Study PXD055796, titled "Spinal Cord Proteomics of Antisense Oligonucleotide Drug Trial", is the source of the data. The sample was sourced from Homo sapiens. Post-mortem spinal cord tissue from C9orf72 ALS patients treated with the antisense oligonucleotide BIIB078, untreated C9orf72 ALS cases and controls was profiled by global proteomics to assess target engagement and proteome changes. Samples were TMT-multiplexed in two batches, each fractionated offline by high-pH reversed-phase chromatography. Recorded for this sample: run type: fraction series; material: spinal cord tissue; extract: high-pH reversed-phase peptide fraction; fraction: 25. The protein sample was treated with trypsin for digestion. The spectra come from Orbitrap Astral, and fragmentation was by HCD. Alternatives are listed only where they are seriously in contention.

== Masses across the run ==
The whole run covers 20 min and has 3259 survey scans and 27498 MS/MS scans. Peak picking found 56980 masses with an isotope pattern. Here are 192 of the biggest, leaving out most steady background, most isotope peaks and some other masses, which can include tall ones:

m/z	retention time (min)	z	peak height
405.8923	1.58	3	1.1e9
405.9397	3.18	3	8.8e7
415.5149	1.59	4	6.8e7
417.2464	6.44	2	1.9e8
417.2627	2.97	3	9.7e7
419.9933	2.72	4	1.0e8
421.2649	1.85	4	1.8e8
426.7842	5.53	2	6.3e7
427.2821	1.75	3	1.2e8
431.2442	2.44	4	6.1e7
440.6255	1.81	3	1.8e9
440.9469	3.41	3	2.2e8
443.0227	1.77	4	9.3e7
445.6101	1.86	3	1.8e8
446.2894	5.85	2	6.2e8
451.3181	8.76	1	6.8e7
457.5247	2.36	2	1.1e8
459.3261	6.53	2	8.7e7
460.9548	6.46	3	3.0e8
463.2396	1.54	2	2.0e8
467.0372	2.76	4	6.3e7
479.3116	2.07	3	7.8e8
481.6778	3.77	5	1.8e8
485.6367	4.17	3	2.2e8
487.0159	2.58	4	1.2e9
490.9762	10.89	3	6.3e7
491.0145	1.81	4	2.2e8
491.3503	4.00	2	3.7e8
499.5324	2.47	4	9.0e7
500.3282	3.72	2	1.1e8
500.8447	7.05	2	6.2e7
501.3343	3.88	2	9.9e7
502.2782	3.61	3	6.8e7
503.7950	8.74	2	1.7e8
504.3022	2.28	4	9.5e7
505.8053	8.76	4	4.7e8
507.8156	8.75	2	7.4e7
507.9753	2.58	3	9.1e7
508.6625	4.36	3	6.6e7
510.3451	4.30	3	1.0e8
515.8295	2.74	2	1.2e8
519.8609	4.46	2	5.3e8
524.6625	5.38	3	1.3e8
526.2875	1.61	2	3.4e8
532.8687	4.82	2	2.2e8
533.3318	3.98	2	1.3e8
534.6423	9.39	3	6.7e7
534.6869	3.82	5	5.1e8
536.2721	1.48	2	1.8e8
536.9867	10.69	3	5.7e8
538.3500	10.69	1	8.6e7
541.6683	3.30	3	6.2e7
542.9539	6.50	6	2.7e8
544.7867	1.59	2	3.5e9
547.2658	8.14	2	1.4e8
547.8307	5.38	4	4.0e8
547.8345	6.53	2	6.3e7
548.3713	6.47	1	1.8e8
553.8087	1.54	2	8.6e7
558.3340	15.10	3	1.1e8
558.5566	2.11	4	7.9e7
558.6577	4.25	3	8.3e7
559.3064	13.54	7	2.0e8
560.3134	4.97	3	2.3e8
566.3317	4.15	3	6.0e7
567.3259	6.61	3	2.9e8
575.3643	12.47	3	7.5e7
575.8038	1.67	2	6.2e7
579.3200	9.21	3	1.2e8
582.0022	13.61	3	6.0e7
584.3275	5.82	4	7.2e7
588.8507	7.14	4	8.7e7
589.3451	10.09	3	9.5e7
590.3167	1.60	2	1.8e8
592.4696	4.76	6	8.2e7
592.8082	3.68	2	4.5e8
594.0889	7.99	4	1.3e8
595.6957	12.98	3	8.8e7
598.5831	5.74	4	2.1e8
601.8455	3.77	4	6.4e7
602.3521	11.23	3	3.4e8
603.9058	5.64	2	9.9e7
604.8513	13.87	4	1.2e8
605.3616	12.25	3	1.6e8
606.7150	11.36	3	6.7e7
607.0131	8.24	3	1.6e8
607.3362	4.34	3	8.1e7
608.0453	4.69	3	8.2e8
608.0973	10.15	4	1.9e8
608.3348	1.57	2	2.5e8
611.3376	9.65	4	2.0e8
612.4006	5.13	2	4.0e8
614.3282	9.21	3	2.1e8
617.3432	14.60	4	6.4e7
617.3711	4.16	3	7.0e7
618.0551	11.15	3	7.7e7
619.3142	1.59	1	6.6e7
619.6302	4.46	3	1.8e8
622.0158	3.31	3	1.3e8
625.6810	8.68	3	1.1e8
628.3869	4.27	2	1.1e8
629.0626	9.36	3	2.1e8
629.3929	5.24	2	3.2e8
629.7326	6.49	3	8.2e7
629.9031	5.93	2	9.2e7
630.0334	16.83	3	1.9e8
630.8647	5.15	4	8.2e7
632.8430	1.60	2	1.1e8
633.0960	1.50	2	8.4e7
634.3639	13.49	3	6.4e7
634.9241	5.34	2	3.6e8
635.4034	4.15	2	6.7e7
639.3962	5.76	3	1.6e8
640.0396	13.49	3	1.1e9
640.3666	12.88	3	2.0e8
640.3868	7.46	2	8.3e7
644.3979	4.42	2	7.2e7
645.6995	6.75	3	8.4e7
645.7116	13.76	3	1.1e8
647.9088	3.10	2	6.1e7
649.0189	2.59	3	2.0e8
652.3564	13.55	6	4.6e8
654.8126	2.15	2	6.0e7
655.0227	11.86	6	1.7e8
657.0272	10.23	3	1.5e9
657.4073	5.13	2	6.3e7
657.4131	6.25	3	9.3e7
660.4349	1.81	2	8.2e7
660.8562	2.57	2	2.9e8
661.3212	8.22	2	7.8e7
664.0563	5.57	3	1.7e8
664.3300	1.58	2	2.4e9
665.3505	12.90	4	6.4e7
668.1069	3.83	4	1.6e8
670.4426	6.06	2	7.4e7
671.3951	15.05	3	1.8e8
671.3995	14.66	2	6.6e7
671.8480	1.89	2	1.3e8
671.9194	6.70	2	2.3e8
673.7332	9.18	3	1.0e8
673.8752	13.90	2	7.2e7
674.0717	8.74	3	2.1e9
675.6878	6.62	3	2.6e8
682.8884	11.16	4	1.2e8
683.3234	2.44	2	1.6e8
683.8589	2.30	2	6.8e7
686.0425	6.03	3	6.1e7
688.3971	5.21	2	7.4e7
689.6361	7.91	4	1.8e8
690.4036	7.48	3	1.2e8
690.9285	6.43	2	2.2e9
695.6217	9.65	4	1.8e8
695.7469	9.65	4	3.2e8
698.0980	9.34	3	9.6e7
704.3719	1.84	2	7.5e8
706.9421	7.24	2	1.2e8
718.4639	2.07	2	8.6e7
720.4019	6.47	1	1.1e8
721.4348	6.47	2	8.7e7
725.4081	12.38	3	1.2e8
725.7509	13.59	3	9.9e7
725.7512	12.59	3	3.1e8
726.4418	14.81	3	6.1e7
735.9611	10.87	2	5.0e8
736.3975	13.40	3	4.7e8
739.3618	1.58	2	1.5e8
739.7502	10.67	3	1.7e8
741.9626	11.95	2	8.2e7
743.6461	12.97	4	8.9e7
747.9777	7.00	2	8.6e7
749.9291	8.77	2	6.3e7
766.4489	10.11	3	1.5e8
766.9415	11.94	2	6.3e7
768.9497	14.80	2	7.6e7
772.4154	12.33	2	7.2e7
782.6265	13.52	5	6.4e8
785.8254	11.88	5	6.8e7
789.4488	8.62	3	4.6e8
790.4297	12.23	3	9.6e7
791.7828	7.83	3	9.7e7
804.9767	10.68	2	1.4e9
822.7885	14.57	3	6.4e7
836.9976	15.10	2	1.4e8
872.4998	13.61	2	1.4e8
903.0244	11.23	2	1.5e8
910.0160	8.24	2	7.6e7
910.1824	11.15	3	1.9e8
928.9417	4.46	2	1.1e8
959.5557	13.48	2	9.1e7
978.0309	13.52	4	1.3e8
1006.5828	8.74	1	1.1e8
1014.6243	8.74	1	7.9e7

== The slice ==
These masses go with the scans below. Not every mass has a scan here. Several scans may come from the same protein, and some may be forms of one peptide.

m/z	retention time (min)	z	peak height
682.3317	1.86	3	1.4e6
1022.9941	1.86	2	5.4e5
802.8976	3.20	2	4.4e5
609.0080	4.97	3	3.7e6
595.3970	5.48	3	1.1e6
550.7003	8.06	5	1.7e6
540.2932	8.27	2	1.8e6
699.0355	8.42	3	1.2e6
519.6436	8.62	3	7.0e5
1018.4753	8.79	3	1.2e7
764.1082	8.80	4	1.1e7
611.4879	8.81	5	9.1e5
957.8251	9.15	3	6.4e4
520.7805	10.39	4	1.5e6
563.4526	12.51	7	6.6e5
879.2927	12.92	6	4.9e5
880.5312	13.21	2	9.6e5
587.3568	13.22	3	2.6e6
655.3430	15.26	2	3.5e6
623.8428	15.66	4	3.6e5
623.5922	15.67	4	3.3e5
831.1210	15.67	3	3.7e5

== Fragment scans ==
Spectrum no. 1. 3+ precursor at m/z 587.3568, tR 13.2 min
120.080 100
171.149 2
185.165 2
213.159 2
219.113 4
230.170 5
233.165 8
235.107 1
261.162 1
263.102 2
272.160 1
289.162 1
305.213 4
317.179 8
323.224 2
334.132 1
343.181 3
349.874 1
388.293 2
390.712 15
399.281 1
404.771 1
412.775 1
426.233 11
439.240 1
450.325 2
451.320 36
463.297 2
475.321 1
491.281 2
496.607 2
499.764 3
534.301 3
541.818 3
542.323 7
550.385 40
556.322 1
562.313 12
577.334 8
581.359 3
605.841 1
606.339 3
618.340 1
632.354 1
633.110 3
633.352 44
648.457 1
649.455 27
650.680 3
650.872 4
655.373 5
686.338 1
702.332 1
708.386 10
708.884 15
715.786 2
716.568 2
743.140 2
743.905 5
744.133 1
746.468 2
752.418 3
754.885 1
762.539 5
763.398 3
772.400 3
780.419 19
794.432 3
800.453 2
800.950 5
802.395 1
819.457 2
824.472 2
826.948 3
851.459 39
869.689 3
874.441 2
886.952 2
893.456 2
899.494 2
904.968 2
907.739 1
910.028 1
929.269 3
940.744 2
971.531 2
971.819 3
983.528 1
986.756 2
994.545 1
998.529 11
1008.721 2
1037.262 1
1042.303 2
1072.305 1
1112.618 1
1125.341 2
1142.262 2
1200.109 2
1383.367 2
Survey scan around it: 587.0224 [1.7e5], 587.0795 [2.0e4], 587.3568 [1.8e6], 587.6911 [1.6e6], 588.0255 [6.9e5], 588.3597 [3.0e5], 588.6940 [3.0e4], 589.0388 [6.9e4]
Proposed peptide: [+304.2071]-GEAAFAFIVVK[+304.2071]
Probability: 0.99
Not ruled out: n/a
Protein: Acetyl-coenzyme A synthetase 2-like, mitochondrial (ACSS1, Q9NUB1)
Fragment assignments: 120.080 [imm(F)] | 185.165 [internal IV-CO] | 213.159 [internal IV] | 219.113 [internal AF] | 305.213 [intact tag] | 451.320 [y1+] | 491.281 [b2+] | 550.385 [y2+] | 562.313 [b3+] | 581.359 [p-H2O+++] | 633.352 [b4+] | 649.455 [y3+] | 762.539 [y4+] | 780.419 [b5+] | 851.459 [b6+] | 998.529 [b7+]

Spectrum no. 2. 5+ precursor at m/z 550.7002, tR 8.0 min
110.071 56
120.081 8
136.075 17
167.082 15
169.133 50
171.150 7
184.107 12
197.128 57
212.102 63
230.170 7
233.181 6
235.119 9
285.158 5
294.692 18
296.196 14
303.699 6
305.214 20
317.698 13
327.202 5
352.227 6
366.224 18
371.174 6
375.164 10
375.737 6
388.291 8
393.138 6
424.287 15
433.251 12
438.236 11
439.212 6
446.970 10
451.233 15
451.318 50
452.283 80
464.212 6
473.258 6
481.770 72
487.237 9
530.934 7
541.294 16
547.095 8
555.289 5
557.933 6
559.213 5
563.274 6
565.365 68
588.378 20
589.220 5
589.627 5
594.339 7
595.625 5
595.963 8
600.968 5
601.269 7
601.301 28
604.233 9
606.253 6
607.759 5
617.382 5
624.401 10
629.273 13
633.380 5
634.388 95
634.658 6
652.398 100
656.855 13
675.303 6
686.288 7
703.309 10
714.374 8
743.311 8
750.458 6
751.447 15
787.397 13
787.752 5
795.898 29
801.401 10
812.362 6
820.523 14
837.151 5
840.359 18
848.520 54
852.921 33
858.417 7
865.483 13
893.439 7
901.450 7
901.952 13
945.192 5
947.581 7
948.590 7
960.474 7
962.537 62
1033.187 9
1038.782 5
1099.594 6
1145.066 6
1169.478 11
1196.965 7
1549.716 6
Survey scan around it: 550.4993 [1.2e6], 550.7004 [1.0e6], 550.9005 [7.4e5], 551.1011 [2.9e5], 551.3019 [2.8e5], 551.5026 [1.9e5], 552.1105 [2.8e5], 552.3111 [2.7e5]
Proposed peptide: [+304.2071]-FLSPVVPNYDNVHPNYHK[+304.2071] with an M+1 precursor
Probability: 0.99
Not ruled out: n/a
Protein: Eukaryotic translation initiation factor 3 subunit L (EIF3L, Q9Y262)
Fragment assignments: 110.071 [imm(H)] | 120.081 [imm(F)] | 136.075 [imm(Y)] | 169.133 [internal PV-CO] | 184.107 [internal PN-CO] | 197.128 [internal PV] | 212.102 [internal PN] | 235.119 [internal HP] | 294.692 [y2++] | 296.196 [internal PVV] | 305.214 [intact tag] | 375.164 [internal PNY] | 393.138 [internal NYD] | 424.287 [a1+] | 433.251 [y4++] | 438.236 [y8+++] | 451.318 [y1+] | 452.283 [b1+] | 473.258 [y5-NH3++] | 481.770 [y5++] | 530.934 [y10+++] | 547.095 [p-NH3^5] | 565.365 [b2+] | 588.378 [y2+] | 601.301 [y12+++] | 604.233 [internal PNYDN] | 624.401 [a3+] | 634.388 [b3-H2O+] | 652.398 [b3+] | 656.855 [y8++] | 714.374 [y9++] | 751.447 [y3+] | 787.397 [y10-NH3++] | 795.898 [y10++] | 820.523 [a5+] | 848.520 [b5+] | 852.921 [y11++] | 865.483 [y4+] | 901.450 [y12++] | 901.952 [y12++ 13C] | 947.581 [b6+] | 948.590 [b6+ 13C] | 962.537 [y5+] | 1099.594 [y6+]

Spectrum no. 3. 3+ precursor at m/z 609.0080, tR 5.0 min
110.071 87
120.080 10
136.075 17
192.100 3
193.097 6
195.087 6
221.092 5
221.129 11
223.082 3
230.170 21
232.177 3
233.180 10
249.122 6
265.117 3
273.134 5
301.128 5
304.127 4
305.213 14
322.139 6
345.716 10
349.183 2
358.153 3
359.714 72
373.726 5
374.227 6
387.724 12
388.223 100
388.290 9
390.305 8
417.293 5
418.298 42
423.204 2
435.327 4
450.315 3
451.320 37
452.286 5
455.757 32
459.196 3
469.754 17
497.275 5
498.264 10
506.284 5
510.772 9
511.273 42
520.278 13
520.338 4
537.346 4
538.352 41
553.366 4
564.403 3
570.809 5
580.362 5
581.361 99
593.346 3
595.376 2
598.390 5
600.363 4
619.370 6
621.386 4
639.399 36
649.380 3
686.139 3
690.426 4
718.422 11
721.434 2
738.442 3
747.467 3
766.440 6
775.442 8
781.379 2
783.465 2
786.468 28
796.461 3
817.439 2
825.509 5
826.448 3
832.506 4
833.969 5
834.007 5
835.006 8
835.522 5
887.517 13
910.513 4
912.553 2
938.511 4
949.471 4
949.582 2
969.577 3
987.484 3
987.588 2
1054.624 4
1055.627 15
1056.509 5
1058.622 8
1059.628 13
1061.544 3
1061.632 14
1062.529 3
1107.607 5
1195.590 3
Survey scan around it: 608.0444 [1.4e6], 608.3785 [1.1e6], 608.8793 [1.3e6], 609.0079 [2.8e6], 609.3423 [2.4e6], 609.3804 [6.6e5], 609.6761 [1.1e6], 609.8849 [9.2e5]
Proposed peptide: [+304.2071]-IYHGYTFTSK[+304.2071]
Probability: 0.99
Not ruled out: n/a
Protein: 1-phosphatidylinositol 4,5-bisphosphate phosphodiesterase delta-1 (PLCD1, P51178)
Fragment assignments: 110.071 [imm(H)] | 120.080 [imm(F)] | 136.075 [imm(Y)] | 193.097 [internal GY-CO] | 195.087 [internal HG] | 221.092 [internal GY] | 221.129 [internal TF-CO] | 249.122 [internal TF] | 265.117 [internal YT] | 273.134 [internal YH-CO] | 301.128 [internal YH] | 304.127 [internal GYT-H2O] | 305.213 [intact tag] | 322.139 [internal GYT] | 358.153 [internal YHG] | 359.714 [b3++] | 388.223 [b4++] | 390.305 [a1+] | 418.298 [b1+] | 451.320 [y1+] | 459.196 [internal HGYT] | 469.754 [b5++] | 511.273 [b6-H2O++] | 520.278 [b6++] | 520.338 [y2-H2O+] | 538.352 [y2+] | 553.366 [a2+] | 581.361 [b2+] | 621.386 [y3-H2O+] | 639.399 [y3+] | 690.426 [a3+] | 718.422 [b3+] | 775.442 [b4+] | 786.468 [y4+] | 887.517 [y5+] | 910.513 [a5+] | 938.511 [b5+] | 1107.607 [y7+]

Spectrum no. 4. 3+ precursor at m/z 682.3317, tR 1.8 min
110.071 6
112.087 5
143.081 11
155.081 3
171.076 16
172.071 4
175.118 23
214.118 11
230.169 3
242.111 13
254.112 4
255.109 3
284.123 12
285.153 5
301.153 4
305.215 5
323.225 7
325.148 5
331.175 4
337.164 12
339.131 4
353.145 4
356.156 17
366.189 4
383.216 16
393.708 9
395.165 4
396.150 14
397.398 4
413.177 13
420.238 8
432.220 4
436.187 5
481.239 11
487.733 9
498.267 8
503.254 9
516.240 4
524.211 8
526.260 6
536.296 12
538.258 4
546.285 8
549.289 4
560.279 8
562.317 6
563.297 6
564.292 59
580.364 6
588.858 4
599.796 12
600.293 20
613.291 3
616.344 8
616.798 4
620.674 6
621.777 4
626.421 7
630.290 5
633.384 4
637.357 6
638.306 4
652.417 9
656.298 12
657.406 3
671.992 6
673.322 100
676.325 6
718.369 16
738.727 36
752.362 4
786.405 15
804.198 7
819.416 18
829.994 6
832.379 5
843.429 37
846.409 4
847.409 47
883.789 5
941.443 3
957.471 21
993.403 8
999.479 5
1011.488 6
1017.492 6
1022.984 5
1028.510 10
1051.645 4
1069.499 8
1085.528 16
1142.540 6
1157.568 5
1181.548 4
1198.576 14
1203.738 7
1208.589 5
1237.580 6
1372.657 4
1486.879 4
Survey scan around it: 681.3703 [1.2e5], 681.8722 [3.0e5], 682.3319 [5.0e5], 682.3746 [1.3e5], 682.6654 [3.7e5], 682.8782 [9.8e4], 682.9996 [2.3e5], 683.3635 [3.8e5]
Proposed peptide: [+304.2071]-DGSPGEP[+15.9949]GANGLP[+15.9949]GAAGER
Probability: 0.90
Not ruled out: n/a
Protein: Collagen alpha-1(III) chain (COL3A1, P02461)
Fragment assignments: 112.087 [imm(R-NH3)] | 143.081 [internal AA] | 155.081 [internal PG] | 171.076 [internal P[+15.9949]G] | 172.071 [internal NG] | 175.118 [y1+] | 242.111 [internal GSP] | 284.123 [internal PGE] | 285.153 [internal NGL] | 305.215 [intact tag] | 337.164 [y7++] | 356.156 [internal P[+15.9949]GAN] | 393.708 [y8++] | 413.177 [internal P[+15.9949]GANG] | 420.238 [b1+] | 432.220 [y4+] | 503.254 [y5+] | 526.260 [internal P[+15.9949]GANGL] | 536.296 [a3+] | 546.285 [b3-H2O+] | 560.279 [y6+] | 564.292 [b3+] | 599.796 [y13++] | 656.298 [y7-NH3+] | 673.322 [y7+] | 676.325 [p-H2O+++] | 718.369 [b5+] | 786.405 [y8+] | 819.416 [a6+] | 843.429 [y9+] | 847.409 [b6+] | 957.471 [y10+] | 999.479 [b8-H2O+] | 1011.488 [y11-NH3+] | 1017.492 [b8+] | 1028.510 [y11+] | 1085.528 [y12+] | 1181.548 [y13-NH3+] | 1198.576 [y13+] | 1372.657 [b12+]

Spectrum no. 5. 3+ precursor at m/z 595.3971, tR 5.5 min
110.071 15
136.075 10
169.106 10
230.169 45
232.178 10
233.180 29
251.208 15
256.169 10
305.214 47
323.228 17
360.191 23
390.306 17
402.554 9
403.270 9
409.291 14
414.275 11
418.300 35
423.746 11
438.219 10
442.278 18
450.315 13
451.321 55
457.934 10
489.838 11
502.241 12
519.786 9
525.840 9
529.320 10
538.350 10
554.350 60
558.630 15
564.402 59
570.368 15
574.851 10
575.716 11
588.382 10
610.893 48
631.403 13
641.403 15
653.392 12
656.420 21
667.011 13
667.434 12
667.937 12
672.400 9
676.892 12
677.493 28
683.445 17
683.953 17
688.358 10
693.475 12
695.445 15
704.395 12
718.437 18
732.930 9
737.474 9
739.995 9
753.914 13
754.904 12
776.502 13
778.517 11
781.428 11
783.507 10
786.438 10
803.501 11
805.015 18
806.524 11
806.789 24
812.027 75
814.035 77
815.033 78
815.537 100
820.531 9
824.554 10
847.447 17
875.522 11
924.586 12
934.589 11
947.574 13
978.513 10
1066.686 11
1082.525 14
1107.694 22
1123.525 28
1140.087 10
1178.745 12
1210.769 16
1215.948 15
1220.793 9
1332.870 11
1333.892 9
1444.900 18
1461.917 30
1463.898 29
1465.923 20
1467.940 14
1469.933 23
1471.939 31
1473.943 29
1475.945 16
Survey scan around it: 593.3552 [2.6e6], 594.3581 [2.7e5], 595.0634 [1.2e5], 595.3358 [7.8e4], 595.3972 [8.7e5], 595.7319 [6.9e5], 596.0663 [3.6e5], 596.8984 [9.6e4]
Proposed peptide: [+304.2071]-IK[+304.2071]QEIIK[+304.2071]
Probability: 0.98
Not ruled out: n/a
Protein: Vacuolar protein sorting-associated protein 53 homolog (VPS53, Q5VIR6)
Fragment assignments: 305.214 [intact tag] | 390.306 [a1+] | 418.300 [b1+] | 451.321 [y1+] | 489.838 [b3++] | 554.350 [b4++] | 564.402 [y2+] | 610.893 [b5++] | 667.434 [b6++] | 667.937 [b6++ 13C] | 677.493 [y3+] | 683.953 [y6++] | 806.524 [y4+] | 934.589 [y5+] | 1107.694 [b4+] | 1220.793 [b5+] | 1333.892 [b6+]

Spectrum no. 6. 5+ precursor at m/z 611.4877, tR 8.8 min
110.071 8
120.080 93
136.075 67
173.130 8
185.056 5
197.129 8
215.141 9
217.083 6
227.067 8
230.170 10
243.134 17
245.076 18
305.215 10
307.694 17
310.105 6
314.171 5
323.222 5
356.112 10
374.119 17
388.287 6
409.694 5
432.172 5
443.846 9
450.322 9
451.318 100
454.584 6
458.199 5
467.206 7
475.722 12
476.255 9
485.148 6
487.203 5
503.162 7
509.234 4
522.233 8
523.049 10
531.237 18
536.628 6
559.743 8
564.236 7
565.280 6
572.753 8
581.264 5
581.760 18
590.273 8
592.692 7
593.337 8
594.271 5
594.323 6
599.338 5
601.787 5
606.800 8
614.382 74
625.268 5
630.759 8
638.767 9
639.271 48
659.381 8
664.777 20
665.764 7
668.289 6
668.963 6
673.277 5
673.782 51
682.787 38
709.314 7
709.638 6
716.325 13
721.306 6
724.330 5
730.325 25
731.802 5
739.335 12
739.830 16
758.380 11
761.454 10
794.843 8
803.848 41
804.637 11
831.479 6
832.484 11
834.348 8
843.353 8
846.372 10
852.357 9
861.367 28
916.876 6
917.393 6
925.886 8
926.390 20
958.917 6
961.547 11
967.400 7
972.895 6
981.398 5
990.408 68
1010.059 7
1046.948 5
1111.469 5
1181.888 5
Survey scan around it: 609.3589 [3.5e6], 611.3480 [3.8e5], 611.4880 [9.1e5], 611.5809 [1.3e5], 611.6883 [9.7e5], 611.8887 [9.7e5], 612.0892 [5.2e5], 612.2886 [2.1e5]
Proposed peptide: [+304.2071]-EC[+57.0215]DHSQTDSLEDEEIEAFYK[+304.2071]
Probability: 0.99
Not ruled out: n/a
Protein: 1-phosphatidylinositol 4,5-bisphosphate phosphodiesterase delta-1 (PLCD1, P51178)
Fragment assignments: 110.071 [imm(H)] | 120.080 [imm(F)] | 136.075 [imm(Y)] | 217.083 [internal TD] | 227.067 [internal ED-H2O] | 243.134 [internal LE] | 245.076 [internal ED] | 305.215 [intact tag] | 307.694 [y2++] | 314.171 [internal IEA] | 374.119 [internal EDE] | 432.172 [internal SQTD] | 451.318 [y1+] | 458.199 [b5-H2O++] | 467.206 [b5++] | 487.203 [internal LEDE] | 503.162 [internal EDEE] | 522.233 [b6-H2O++] | 531.237 [b6++] | 572.753 [b7-H2O++] | 581.760 [b7++] | 614.382 [y2+] | 630.759 [b8-NH3++] | 639.271 [b8++] | 673.782 [b9-H2O++] | 682.787 [b9++] | 709.314 [b3+] | 730.325 [b10-H2O++] | 739.335 [b10++] | 739.830 [b10++ 13C] | 761.454 [y3+] | 794.843 [b11-H2O++] | 803.848 [b11++] | 832.484 [y4+] | 846.372 [b4+] | 852.357 [b12-H2O++] | 861.367 [b12++] | 916.876 [b13-H2O++] | 925.886 [b13++] | 981.398 [b14-H2O++] | 990.408 [b14++] | 1046.948 [b15++] | 1111.469 [b16++]

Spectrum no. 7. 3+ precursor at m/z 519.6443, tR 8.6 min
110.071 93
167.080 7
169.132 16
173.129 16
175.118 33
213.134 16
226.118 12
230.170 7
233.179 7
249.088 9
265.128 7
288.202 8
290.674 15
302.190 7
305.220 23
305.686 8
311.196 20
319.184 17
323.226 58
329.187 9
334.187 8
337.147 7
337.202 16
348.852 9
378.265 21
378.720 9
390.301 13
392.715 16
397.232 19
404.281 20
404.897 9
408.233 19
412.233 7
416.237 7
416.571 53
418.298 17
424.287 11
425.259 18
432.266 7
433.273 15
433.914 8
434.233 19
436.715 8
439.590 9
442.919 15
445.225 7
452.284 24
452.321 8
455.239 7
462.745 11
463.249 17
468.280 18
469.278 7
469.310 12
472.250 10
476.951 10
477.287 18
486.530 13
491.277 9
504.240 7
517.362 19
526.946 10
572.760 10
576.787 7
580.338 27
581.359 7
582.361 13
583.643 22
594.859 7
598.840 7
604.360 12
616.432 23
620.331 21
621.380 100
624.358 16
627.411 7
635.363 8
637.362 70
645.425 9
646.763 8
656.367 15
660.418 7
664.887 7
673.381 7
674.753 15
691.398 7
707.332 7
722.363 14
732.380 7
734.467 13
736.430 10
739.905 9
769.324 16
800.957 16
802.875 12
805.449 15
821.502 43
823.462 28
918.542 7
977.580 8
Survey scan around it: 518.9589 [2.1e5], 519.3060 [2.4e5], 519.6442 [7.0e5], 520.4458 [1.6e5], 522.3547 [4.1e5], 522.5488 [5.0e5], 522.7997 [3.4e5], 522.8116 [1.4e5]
Proposed peptide: [+304.2071]-FQGVSLPVHLR
Probability: 0.99
Not ruled out: n/a
Protein: Large ribosomal subunit protein mL39 (MRPL39, Q9NYK5)
Fragment assignments: 110.071 [imm(H)] | 175.118 [y1+] | 213.134 [y3++] | 288.202 [y2+] | 311.196 [y5++] | 334.187 [internal PVH] | 408.233 [y3-NH3+] | 424.287 [a1+] | 425.259 [y3+] | 452.284 [b1+] | 580.338 [b2+] | 604.360 [y5-NH3+] | 620.331 [b3-NH3+] | 621.380 [y5+] | 635.363 [b9++] | 637.362 [b3+] | 734.467 [y6+] | 736.430 [b4+] | 805.449 [b5-H2O+] | 821.502 [y7+] | 823.462 [b5+] | 918.542 [b6-H2O+] | 977.580 [y9+]

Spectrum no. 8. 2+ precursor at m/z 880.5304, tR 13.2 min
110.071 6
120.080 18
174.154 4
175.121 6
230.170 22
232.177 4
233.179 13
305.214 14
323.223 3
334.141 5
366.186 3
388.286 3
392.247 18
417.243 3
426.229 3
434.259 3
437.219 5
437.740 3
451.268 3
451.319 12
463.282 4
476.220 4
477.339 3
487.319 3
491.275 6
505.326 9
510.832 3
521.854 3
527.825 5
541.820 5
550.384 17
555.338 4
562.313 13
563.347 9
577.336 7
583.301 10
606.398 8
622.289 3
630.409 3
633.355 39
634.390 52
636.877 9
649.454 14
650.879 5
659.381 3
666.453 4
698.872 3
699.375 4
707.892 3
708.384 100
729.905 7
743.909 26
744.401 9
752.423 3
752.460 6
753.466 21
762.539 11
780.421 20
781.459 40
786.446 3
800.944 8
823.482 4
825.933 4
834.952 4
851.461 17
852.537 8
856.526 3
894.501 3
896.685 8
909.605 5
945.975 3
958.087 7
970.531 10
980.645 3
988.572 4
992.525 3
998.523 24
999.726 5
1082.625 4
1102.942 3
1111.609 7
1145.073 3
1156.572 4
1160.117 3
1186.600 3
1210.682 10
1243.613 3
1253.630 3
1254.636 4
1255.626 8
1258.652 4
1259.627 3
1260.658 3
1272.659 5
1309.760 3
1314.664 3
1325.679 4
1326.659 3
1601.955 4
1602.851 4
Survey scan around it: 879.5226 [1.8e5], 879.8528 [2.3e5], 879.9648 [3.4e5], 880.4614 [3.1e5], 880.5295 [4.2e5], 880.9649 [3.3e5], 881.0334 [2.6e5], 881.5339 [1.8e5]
The same neutral mass as scan 1, at another charge and at about the same time. The peaks in common include scan 1's b4+, b5+, b6+, b7+, y1+, y2+, y3+ and y4+.
Proposed peptide: [+304.2071]-GEAAFAFIVVK[+304.2071]
Probability: 0.99
Not ruled out: n/a
Protein: Acetyl-coenzyme A synthetase 2-like, mitochondrial (ACSS1, Q9NUB1)
Fragment assignments: 120.080 [imm(F)] | 305.214 [intact tag] | 437.219 [internal AFAF] | 451.319 [y1+] | 463.282 [a2+] | 491.275 [b2+] | 550.384 [y2+] | 562.313 [b3+] | 633.355 [b4+] | 649.454 [y3+] | 752.423 [a5+] | 762.539 [y4+] | 780.421 [b5+] | 851.461 [b6+] | 909.605 [y5+] | 970.531 [a7+] | 980.645 [y6+] | 998.523 [b7+] | 1111.609 [b8+] | 1210.682 [b9+] | 1309.760 [b10+]

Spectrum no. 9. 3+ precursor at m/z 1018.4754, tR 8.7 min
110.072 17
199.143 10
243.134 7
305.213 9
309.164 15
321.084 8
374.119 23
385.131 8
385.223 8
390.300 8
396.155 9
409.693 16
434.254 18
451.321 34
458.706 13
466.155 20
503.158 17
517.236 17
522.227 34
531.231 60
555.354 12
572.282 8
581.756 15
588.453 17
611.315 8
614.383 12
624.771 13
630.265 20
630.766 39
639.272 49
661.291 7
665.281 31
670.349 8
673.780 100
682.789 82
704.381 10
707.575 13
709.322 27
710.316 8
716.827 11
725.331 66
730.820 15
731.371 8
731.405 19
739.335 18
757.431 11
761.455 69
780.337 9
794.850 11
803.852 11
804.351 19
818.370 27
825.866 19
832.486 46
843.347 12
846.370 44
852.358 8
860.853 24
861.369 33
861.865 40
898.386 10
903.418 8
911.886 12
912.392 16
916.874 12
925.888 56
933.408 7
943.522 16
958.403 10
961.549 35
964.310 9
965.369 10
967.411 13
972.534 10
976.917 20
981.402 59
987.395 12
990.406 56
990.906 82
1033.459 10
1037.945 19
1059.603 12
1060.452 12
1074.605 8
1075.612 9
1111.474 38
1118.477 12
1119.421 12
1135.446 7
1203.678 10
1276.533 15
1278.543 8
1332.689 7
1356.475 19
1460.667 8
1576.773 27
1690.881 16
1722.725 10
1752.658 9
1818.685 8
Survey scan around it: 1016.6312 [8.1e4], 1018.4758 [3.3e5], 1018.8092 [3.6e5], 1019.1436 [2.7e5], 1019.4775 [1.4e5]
The same neutral mass as scan 6, in a different charge state and at about the same time. Recurring here: that scan's b12++, b13++, b14++, b16++, y1+, y2+, y3+ and y4+.
Proposed peptide: [+304.2071]-EC[+57.0215]DHSQTDSLEDEEIEAFYK[+304.2071]
Probability: 0.99
Not ruled out: n/a
Protein: 1-phosphatidylinositol 4,5-bisphosphate phosphodiesterase delta-1 (PLCD1, P51178)
Fragment assignments: 110.072 [imm(H)] | 243.134 [internal LE] | 305.213 [intact tag] | 374.119 [internal EDE] | 434.254 [b1+] | 451.321 [y1+] | 522.227 [b6-H2O++] | 531.231 [b6++] | 581.756 [b7++] | 614.383 [y2+] | 630.265 [b8-H2O++] | 630.766 [b8-NH3++] | 639.272 [b8++] | 673.780 [b9-H2O++] | 682.789 [b9++] | 709.322 [b3+] | 730.820 [b10-NH3++] | 739.335 [b10++] | 761.455 [y3+] | 794.850 [b11-H2O++] | 803.852 [b11++] | 804.351 [b11++ 13C] | 832.486 [y4+] | 846.370 [b4+] | 852.358 [b12-H2O++] | 861.369 [b12++] | 861.865 [b12++ 13C] | 916.874 [b13-H2O++] | 925.888 [b13++] | 933.408 [b5+] | 943.522 [y5-H2O+] | 961.549 [y5+] | 981.402 [b14-H2O++] | 990.406 [b14++] | 990.906 [b14++ 13C] | 1037.945 [b15-H2O++] | 1074.605 [y6+] | 1075.612 [y6+ 13C] | 1111.474 [b16++] | 1203.678 [y7+] | 1332.689 [y8+] | 1576.773 [y10+]

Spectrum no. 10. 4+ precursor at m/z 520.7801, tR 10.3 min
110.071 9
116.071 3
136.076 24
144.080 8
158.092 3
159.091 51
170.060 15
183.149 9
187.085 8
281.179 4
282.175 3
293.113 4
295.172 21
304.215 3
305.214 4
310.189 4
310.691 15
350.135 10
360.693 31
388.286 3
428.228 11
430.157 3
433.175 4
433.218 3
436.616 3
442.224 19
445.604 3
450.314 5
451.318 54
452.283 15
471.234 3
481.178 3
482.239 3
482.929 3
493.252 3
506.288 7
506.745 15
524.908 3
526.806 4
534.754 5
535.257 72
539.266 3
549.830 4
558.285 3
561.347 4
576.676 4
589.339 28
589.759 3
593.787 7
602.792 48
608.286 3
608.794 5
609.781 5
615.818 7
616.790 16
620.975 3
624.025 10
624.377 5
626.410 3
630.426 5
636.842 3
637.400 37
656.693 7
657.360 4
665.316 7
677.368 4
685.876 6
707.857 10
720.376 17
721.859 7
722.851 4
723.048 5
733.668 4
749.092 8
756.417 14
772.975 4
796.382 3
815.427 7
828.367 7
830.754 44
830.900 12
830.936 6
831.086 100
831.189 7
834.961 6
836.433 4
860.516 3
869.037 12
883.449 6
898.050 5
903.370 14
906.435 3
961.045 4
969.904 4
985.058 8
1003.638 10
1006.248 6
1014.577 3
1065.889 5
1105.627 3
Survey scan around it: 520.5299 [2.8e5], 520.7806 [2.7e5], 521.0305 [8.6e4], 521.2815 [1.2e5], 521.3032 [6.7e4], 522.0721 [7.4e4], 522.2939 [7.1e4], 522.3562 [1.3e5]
Proposed peptide: [+304.2071]-FHMYEGYPLWK[+304.2071] with an M+1 precursor
Probability: 0.99
Not ruled out: n/a
Protein: Purine nucleoside phosphorylase (PNP, P00491)
Fragment assignments: 110.071 [imm(H)] | 136.076 [imm(Y)] | 159.091 [imm(W)] | 293.113 [internal YE] | 295.172 [b2++] | 305.214 [intact tag] | 310.691 [y2-NH3++] | 350.135 [internal YEG] | 360.693 [b3++] | 433.218 [b4-H2O++] | 442.224 [b4++] | 451.318 [y1+] | 452.283 [b1+] | 506.745 [b5++] | 535.257 [b6++] | 561.347 [a2+] | 589.339 [b2+] | 616.790 [b7++] | 637.400 [y2+] | 665.316 [b8++] | 720.376 [b3+] | 721.859 [b9++] | 883.449 [b4+]

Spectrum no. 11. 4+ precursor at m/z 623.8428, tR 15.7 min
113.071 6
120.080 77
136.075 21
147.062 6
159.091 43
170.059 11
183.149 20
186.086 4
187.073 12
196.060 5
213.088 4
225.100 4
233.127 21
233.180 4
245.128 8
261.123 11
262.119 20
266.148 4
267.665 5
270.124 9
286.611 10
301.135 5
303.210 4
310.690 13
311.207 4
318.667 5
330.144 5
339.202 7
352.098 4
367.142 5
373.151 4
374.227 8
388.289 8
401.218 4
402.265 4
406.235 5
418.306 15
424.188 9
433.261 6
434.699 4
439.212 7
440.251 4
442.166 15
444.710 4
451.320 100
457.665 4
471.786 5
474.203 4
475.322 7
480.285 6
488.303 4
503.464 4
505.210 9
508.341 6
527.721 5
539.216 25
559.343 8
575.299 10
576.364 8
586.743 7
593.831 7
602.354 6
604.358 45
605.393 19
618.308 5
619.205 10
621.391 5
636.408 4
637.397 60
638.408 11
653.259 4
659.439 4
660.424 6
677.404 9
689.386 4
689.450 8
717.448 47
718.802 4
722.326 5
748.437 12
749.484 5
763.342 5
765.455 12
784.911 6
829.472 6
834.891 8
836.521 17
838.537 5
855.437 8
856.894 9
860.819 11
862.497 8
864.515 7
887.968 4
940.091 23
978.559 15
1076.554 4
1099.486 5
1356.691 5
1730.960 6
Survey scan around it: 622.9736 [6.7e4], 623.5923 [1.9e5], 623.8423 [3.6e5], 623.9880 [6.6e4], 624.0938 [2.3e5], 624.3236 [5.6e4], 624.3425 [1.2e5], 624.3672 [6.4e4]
Proposed peptide: [+304.2071]-LGELFNPYYDPLQWK[+304.2071] with an M+1 precursor
Probability: 0.99
Not ruled out: n/a
Protein: Secretogranin-1 (CHGB, P05060)
Fragment assignments: 120.080 [imm(F)] | 136.075 [imm(Y)] | 159.091 [imm(W)] | 187.073 [internal GE] | 213.088 [internal DP] | 233.127 [internal PY-CO] | 261.123 [internal PY] | 262.119 [internal FN] | 310.690 [y2-NH3++] | 339.202 [internal PLQ] | 418.306 [b1+] | 424.188 [internal PYY] | 451.320 [y1+] | 475.322 [b2+] | 488.303 [y5++] | 539.216 [internal PYYD] | 576.364 [a3+] | 604.358 [b3+] | 637.397 [y2+] | 689.450 [a4+] | 717.448 [b4+] | 748.437 [y3-NH3+] | 765.455 [y3+] | 836.521 [a5+] | 864.515 [b5+] | 887.968 [y11++] | 978.559 [b6+]

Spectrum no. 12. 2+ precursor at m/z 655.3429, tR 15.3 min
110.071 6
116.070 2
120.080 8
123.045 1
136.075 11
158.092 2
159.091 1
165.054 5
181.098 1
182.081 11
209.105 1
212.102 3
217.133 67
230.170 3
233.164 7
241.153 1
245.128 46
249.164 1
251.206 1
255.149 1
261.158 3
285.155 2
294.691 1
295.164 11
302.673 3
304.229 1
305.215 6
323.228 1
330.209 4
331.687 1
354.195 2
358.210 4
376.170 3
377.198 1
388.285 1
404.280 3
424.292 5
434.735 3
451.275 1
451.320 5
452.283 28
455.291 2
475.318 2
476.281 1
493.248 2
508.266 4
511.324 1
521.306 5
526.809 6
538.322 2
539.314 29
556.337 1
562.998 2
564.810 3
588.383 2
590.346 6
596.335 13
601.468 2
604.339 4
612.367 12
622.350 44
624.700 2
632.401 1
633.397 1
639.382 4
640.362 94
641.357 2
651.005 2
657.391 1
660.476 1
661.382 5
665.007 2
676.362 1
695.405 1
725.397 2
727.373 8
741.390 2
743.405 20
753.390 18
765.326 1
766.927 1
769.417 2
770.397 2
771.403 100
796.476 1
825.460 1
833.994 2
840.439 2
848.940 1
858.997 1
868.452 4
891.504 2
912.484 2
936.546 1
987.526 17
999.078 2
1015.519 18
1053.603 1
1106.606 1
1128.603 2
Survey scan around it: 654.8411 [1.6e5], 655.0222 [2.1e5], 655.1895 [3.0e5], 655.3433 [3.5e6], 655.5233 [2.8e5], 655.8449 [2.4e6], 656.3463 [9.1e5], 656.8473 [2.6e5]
Proposed peptide: [+304.2071]-FSTMPFLY
Probability: 0.80
Not ruled out: [+304.2071]-FSTMPFIY (prob. 0.15)
The sequence fits with Ile and with Leu.
Protein: Collagen alpha-2(IV) chain (COL4A2, P08572) (or a close relative)
Fragment assignments, taking the likeliest candidate: 120.080 [imm(F)] | 136.075 [imm(Y)] | 182.081 [y1+] | 217.133 [internal PF-CO] | 233.164 [internal FL-CO] | 245.128 [internal PF] | 261.158 [internal FL] | 295.164 [y2+] | 305.215 [intact tag] | 358.210 [internal PFL] | 376.170 [internal MPF] | 424.292 [a1+] | 452.283 [b1+] | 511.324 [a2+] | 521.306 [b2-H2O+] | 539.314 [b2+] | 612.367 [a3+] | 622.350 [b3-H2O+] | 640.362 [b3+] | 743.405 [a4+] | 753.390 [b4-H2O+] | 771.403 [b4+] | 868.452 [b5+] | 987.526 [a6+] | 1015.519 [b6+] | 1128.603 [b7+]

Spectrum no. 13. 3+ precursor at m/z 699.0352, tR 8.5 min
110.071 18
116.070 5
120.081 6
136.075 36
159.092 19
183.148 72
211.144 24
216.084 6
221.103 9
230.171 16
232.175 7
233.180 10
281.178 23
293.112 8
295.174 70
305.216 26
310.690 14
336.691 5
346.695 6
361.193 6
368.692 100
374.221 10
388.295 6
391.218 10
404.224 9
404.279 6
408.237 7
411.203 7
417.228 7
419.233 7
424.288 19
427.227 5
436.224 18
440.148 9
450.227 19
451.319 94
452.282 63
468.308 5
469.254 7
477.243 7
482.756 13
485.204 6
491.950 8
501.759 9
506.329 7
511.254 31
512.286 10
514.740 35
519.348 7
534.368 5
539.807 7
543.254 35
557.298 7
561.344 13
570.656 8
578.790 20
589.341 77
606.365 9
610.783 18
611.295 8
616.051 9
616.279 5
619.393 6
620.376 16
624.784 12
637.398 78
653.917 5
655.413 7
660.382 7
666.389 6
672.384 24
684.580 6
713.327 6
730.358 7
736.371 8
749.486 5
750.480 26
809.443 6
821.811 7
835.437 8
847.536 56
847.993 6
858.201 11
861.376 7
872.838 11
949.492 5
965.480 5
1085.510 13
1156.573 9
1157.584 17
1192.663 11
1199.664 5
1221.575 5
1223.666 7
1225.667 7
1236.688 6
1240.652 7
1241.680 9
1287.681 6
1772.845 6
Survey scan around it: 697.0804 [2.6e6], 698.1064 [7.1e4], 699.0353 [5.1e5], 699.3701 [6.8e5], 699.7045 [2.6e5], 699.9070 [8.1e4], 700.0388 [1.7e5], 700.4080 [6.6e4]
Proposed peptide: [+304.2071]-FHM[+15.9949]YEGYPLWK[+304.2071]
Probability: 0.99
Not ruled out: n/a
Protein: Purine nucleoside phosphorylase (PNP, P00491)
Fragment assignments: 110.071 [imm(H)] | 120.081 [imm(F)] | 136.075 [imm(Y)] | 159.092 [imm(W)] | 183.148 [internal PL-CO] | 211.144 [internal PL] | 293.112 [internal YE] | 295.174 [b2++] | 305.216 [intact tag] | 310.690 [y2-NH3++] | 368.692 [b3++] | 424.288 [a1+] | 440.148 [internal M[+15.9949]YE] | 450.227 [b4++] | 451.319 [y1+] | 452.282 [b1+] | 514.740 [b5++] | 543.254 [b6++] | 561.344 [a2+] | 589.341 [b2+] | 620.376 [y2-NH3+] | 624.784 [b7++] | 637.398 [y2+] | 736.371 [b3+] | 750.480 [y3+] | 835.437 [b4-CH4SO+] | 847.536 [y4+] | 1085.510 [b6+]

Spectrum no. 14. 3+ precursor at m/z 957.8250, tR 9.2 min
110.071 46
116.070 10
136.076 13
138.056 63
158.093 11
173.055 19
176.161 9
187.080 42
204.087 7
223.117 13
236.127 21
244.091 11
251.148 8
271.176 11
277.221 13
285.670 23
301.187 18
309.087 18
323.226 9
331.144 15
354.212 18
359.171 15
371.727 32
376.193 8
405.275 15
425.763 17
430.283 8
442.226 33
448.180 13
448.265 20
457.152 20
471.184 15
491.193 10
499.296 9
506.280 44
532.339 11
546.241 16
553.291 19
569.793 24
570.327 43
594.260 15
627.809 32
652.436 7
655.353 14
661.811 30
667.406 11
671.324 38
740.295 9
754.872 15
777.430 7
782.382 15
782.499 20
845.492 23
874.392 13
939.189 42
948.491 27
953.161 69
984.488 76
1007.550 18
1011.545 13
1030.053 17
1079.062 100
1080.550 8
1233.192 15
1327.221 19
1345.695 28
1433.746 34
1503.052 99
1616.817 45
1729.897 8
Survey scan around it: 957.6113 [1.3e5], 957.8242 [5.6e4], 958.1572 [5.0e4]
Proposed peptide: [+304.2071]-QHIVNDMNPGNLHLFINAYNSR
Probability: 0.90
Not ruled out: n/a
Protein: Protein NDRG1 (NDRG1, Q92597)
Fragment assignments: 110.071 [imm(H)] | 136.076 [imm(Y)] | 158.093 [y1-NH3+] | 285.670 [b2++] | 359.171 [y3-NH3+] | 376.193 [y3+] | 405.275 [a1+] | 442.226 [internal IVND] | 506.280 [b6++] | 570.327 [b2+] | 782.499 [b4+] | 984.488 [y8+] | 1011.545 [b6+] | 1080.550 [y9-NH3+] | 1729.897 [y15+]

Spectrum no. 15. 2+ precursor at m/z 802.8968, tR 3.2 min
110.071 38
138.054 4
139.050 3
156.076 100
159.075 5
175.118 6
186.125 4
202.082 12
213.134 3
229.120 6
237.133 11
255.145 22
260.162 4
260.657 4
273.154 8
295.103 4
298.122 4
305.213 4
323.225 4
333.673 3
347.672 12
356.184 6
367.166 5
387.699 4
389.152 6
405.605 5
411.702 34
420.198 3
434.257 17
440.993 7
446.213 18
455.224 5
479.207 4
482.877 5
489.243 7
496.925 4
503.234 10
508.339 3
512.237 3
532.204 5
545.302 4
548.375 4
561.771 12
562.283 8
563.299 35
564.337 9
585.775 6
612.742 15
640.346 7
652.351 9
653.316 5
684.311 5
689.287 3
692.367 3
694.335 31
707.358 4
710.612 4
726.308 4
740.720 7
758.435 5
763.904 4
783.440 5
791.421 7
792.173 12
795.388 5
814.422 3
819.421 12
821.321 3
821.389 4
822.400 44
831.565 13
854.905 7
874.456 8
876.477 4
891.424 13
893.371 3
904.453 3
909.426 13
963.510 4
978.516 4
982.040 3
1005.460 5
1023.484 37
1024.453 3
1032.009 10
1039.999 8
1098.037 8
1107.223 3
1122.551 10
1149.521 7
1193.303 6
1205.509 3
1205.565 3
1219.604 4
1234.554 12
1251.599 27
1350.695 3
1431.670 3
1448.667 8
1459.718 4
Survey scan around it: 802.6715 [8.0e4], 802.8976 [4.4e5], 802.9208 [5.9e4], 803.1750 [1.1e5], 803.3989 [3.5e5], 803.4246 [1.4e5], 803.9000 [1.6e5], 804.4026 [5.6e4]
Proposed peptide: [+304.2071]-EEMQSNVEVVH
Probability: 0.99
Not ruled out: n/a
Protein: Protein NDRG1 (NDRG1, Q92597)
Fragment assignments: 110.071 [imm(H)] | 156.076 [y1+] | 202.082 [internal SN] | 229.120 [internal VE] | 237.133 [y2-H2O+] | 255.145 [y2+] | 305.213 [intact tag] | 389.152 [internal EMQ] | 434.257 [b1+] | 563.299 [b2+] | 694.335 [b3+] | 822.400 [b4+] | 891.424 [b5-H2O+] | 909.426 [b5+] | 1005.460 [b6-H2O+] | 1023.484 [b6+] | 1122.551 [b7+] | 1234.554 [b8-NH3+] | 1251.599 [b8+]

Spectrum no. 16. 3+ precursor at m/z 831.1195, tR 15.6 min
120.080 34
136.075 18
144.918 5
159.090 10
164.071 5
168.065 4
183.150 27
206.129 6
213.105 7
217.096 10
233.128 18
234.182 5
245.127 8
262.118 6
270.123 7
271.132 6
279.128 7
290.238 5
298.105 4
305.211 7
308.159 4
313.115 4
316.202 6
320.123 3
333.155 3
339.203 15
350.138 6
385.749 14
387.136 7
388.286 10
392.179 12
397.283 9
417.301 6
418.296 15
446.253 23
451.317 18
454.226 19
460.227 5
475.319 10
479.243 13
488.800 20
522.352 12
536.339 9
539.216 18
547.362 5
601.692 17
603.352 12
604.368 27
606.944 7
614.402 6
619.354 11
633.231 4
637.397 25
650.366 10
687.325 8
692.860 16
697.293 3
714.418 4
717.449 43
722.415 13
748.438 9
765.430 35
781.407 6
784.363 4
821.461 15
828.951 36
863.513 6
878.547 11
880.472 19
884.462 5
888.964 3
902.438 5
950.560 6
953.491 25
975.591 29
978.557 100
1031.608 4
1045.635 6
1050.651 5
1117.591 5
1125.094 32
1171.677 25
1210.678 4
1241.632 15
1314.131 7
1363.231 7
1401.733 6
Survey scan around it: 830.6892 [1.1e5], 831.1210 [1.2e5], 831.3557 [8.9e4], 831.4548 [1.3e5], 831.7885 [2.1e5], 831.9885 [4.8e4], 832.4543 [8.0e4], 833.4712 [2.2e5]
Proposed peptide: [+304.2071]-LGELFNPYYDPLQWK[+304.2071]
Probability: 0.99
Not ruled out: n/a
Protein: Secretogranin-1 (CHGB, P05060)
Fragment assignments: 120.080 [imm(F)] | 136.075 [imm(Y)] | 159.090 [imm(W)] | 305.211 [intact tag] | 339.203 [internal PLQ] | 418.296 [b1+] | 451.317 [y1+] | 454.226 [internal DPLQ] | 475.319 [b2+] | 539.216 [internal PYYD] | 604.368 [b3+] | 637.397 [y2+] | 717.449 [b4+] | 748.438 [y3-NH3+] | 878.547 [y4+] | 950.560 [a6+] | 975.591 [y5+] | 978.557 [b6+] | 1401.733 [b9+]

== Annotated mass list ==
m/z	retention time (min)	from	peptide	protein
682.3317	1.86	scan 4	[+304.2071]-DGSPGEP[+15.9949]GANGLP[+15.9949]GAAGER	COL3A1
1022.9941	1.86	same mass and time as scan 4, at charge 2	[+304.2071]-DGSPGEP[+15.9949]GANGLP[+15.9949]GAAGER	COL3A1
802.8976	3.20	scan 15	[+304.2071]-EEMQSNVEVVH	NDRG1
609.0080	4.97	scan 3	[+304.2071]-IYHGYTFTSK[+304.2071]	PLCD1
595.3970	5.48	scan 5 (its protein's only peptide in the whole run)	[+304.2071]-IK[+304.2071]QEIIK[+304.2071]	VPS53 (rests on one peptide)
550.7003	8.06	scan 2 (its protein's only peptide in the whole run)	[+304.2071]-FLSPVVPNYDNVHPNYHK[+304.2071] with an M+1 precursor	EIF3L (rests on one peptide)
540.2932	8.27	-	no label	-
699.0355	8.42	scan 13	[+304.2071]-FHM[+15.9949]YEGYPLWK[+304.2071]	PNP
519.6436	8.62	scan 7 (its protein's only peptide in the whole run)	[+304.2071]-FQGVSLPVHLR	MRPL39 (rests on one peptide)
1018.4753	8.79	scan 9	[+304.2071]-EC[+57.0215]DHSQTDSLEDEEIEAFYK[+304.2071]	PLCD1
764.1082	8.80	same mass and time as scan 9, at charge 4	[+304.2071]-EC[+57.0215]DHSQTDSLEDEEIEAFYK[+304.2071]	PLCD1
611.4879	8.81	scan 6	[+304.2071]-EC[+57.0215]DHSQTDSLEDEEIEAFYK[+304.2071]	PLCD1
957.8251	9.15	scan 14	[+304.2071]-QHIVNDMNPGNLHLFINAYNSR	NDRG1
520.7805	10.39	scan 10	[+304.2071]-FHMYEGYPLWK[+304.2071] with an M+1 precursor	PNP
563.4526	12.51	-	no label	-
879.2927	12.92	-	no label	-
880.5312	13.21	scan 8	[+304.2071]-GEAAFAFIVVK[+304.2071]	ACSS1
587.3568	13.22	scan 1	[+304.2071]-GEAAFAFIVVK[+304.2071]	ACSS1
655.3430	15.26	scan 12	[+304.2071]-FSTMPFLY (I or L uncertain)	COL4A2 (or a close relative)
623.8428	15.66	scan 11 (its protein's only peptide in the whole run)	[+304.2071]-LGELFNPYYDPLQWK[+304.2071] with an M+1 precursor	CHGB (rests on one peptide)
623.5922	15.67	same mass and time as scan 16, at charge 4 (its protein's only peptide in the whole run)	[+304.2071]-LGELFNPYYDPLQWK[+304.2071]	CHGB (rests on one peptide)
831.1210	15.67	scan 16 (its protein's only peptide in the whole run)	[+304.2071]-LGELFNPYYDPLQWK[+304.2071]	CHGB (rests on one peptide)

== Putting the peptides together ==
- Scans 3, 6 and 9: 2 peptides of 1-phosphatidylinositol 4,5-bisphosphate phosphodiesterase delta-1 (PLCD1, P51178). These scans cover residues 187-206 and 354-363 of its 756 residues.
- Scans 14 and 15: 2 peptides of Protein NDRG1 (NDRG1, Q92597). These scans cover residues 199-209 and 213-234 of its 394 residues.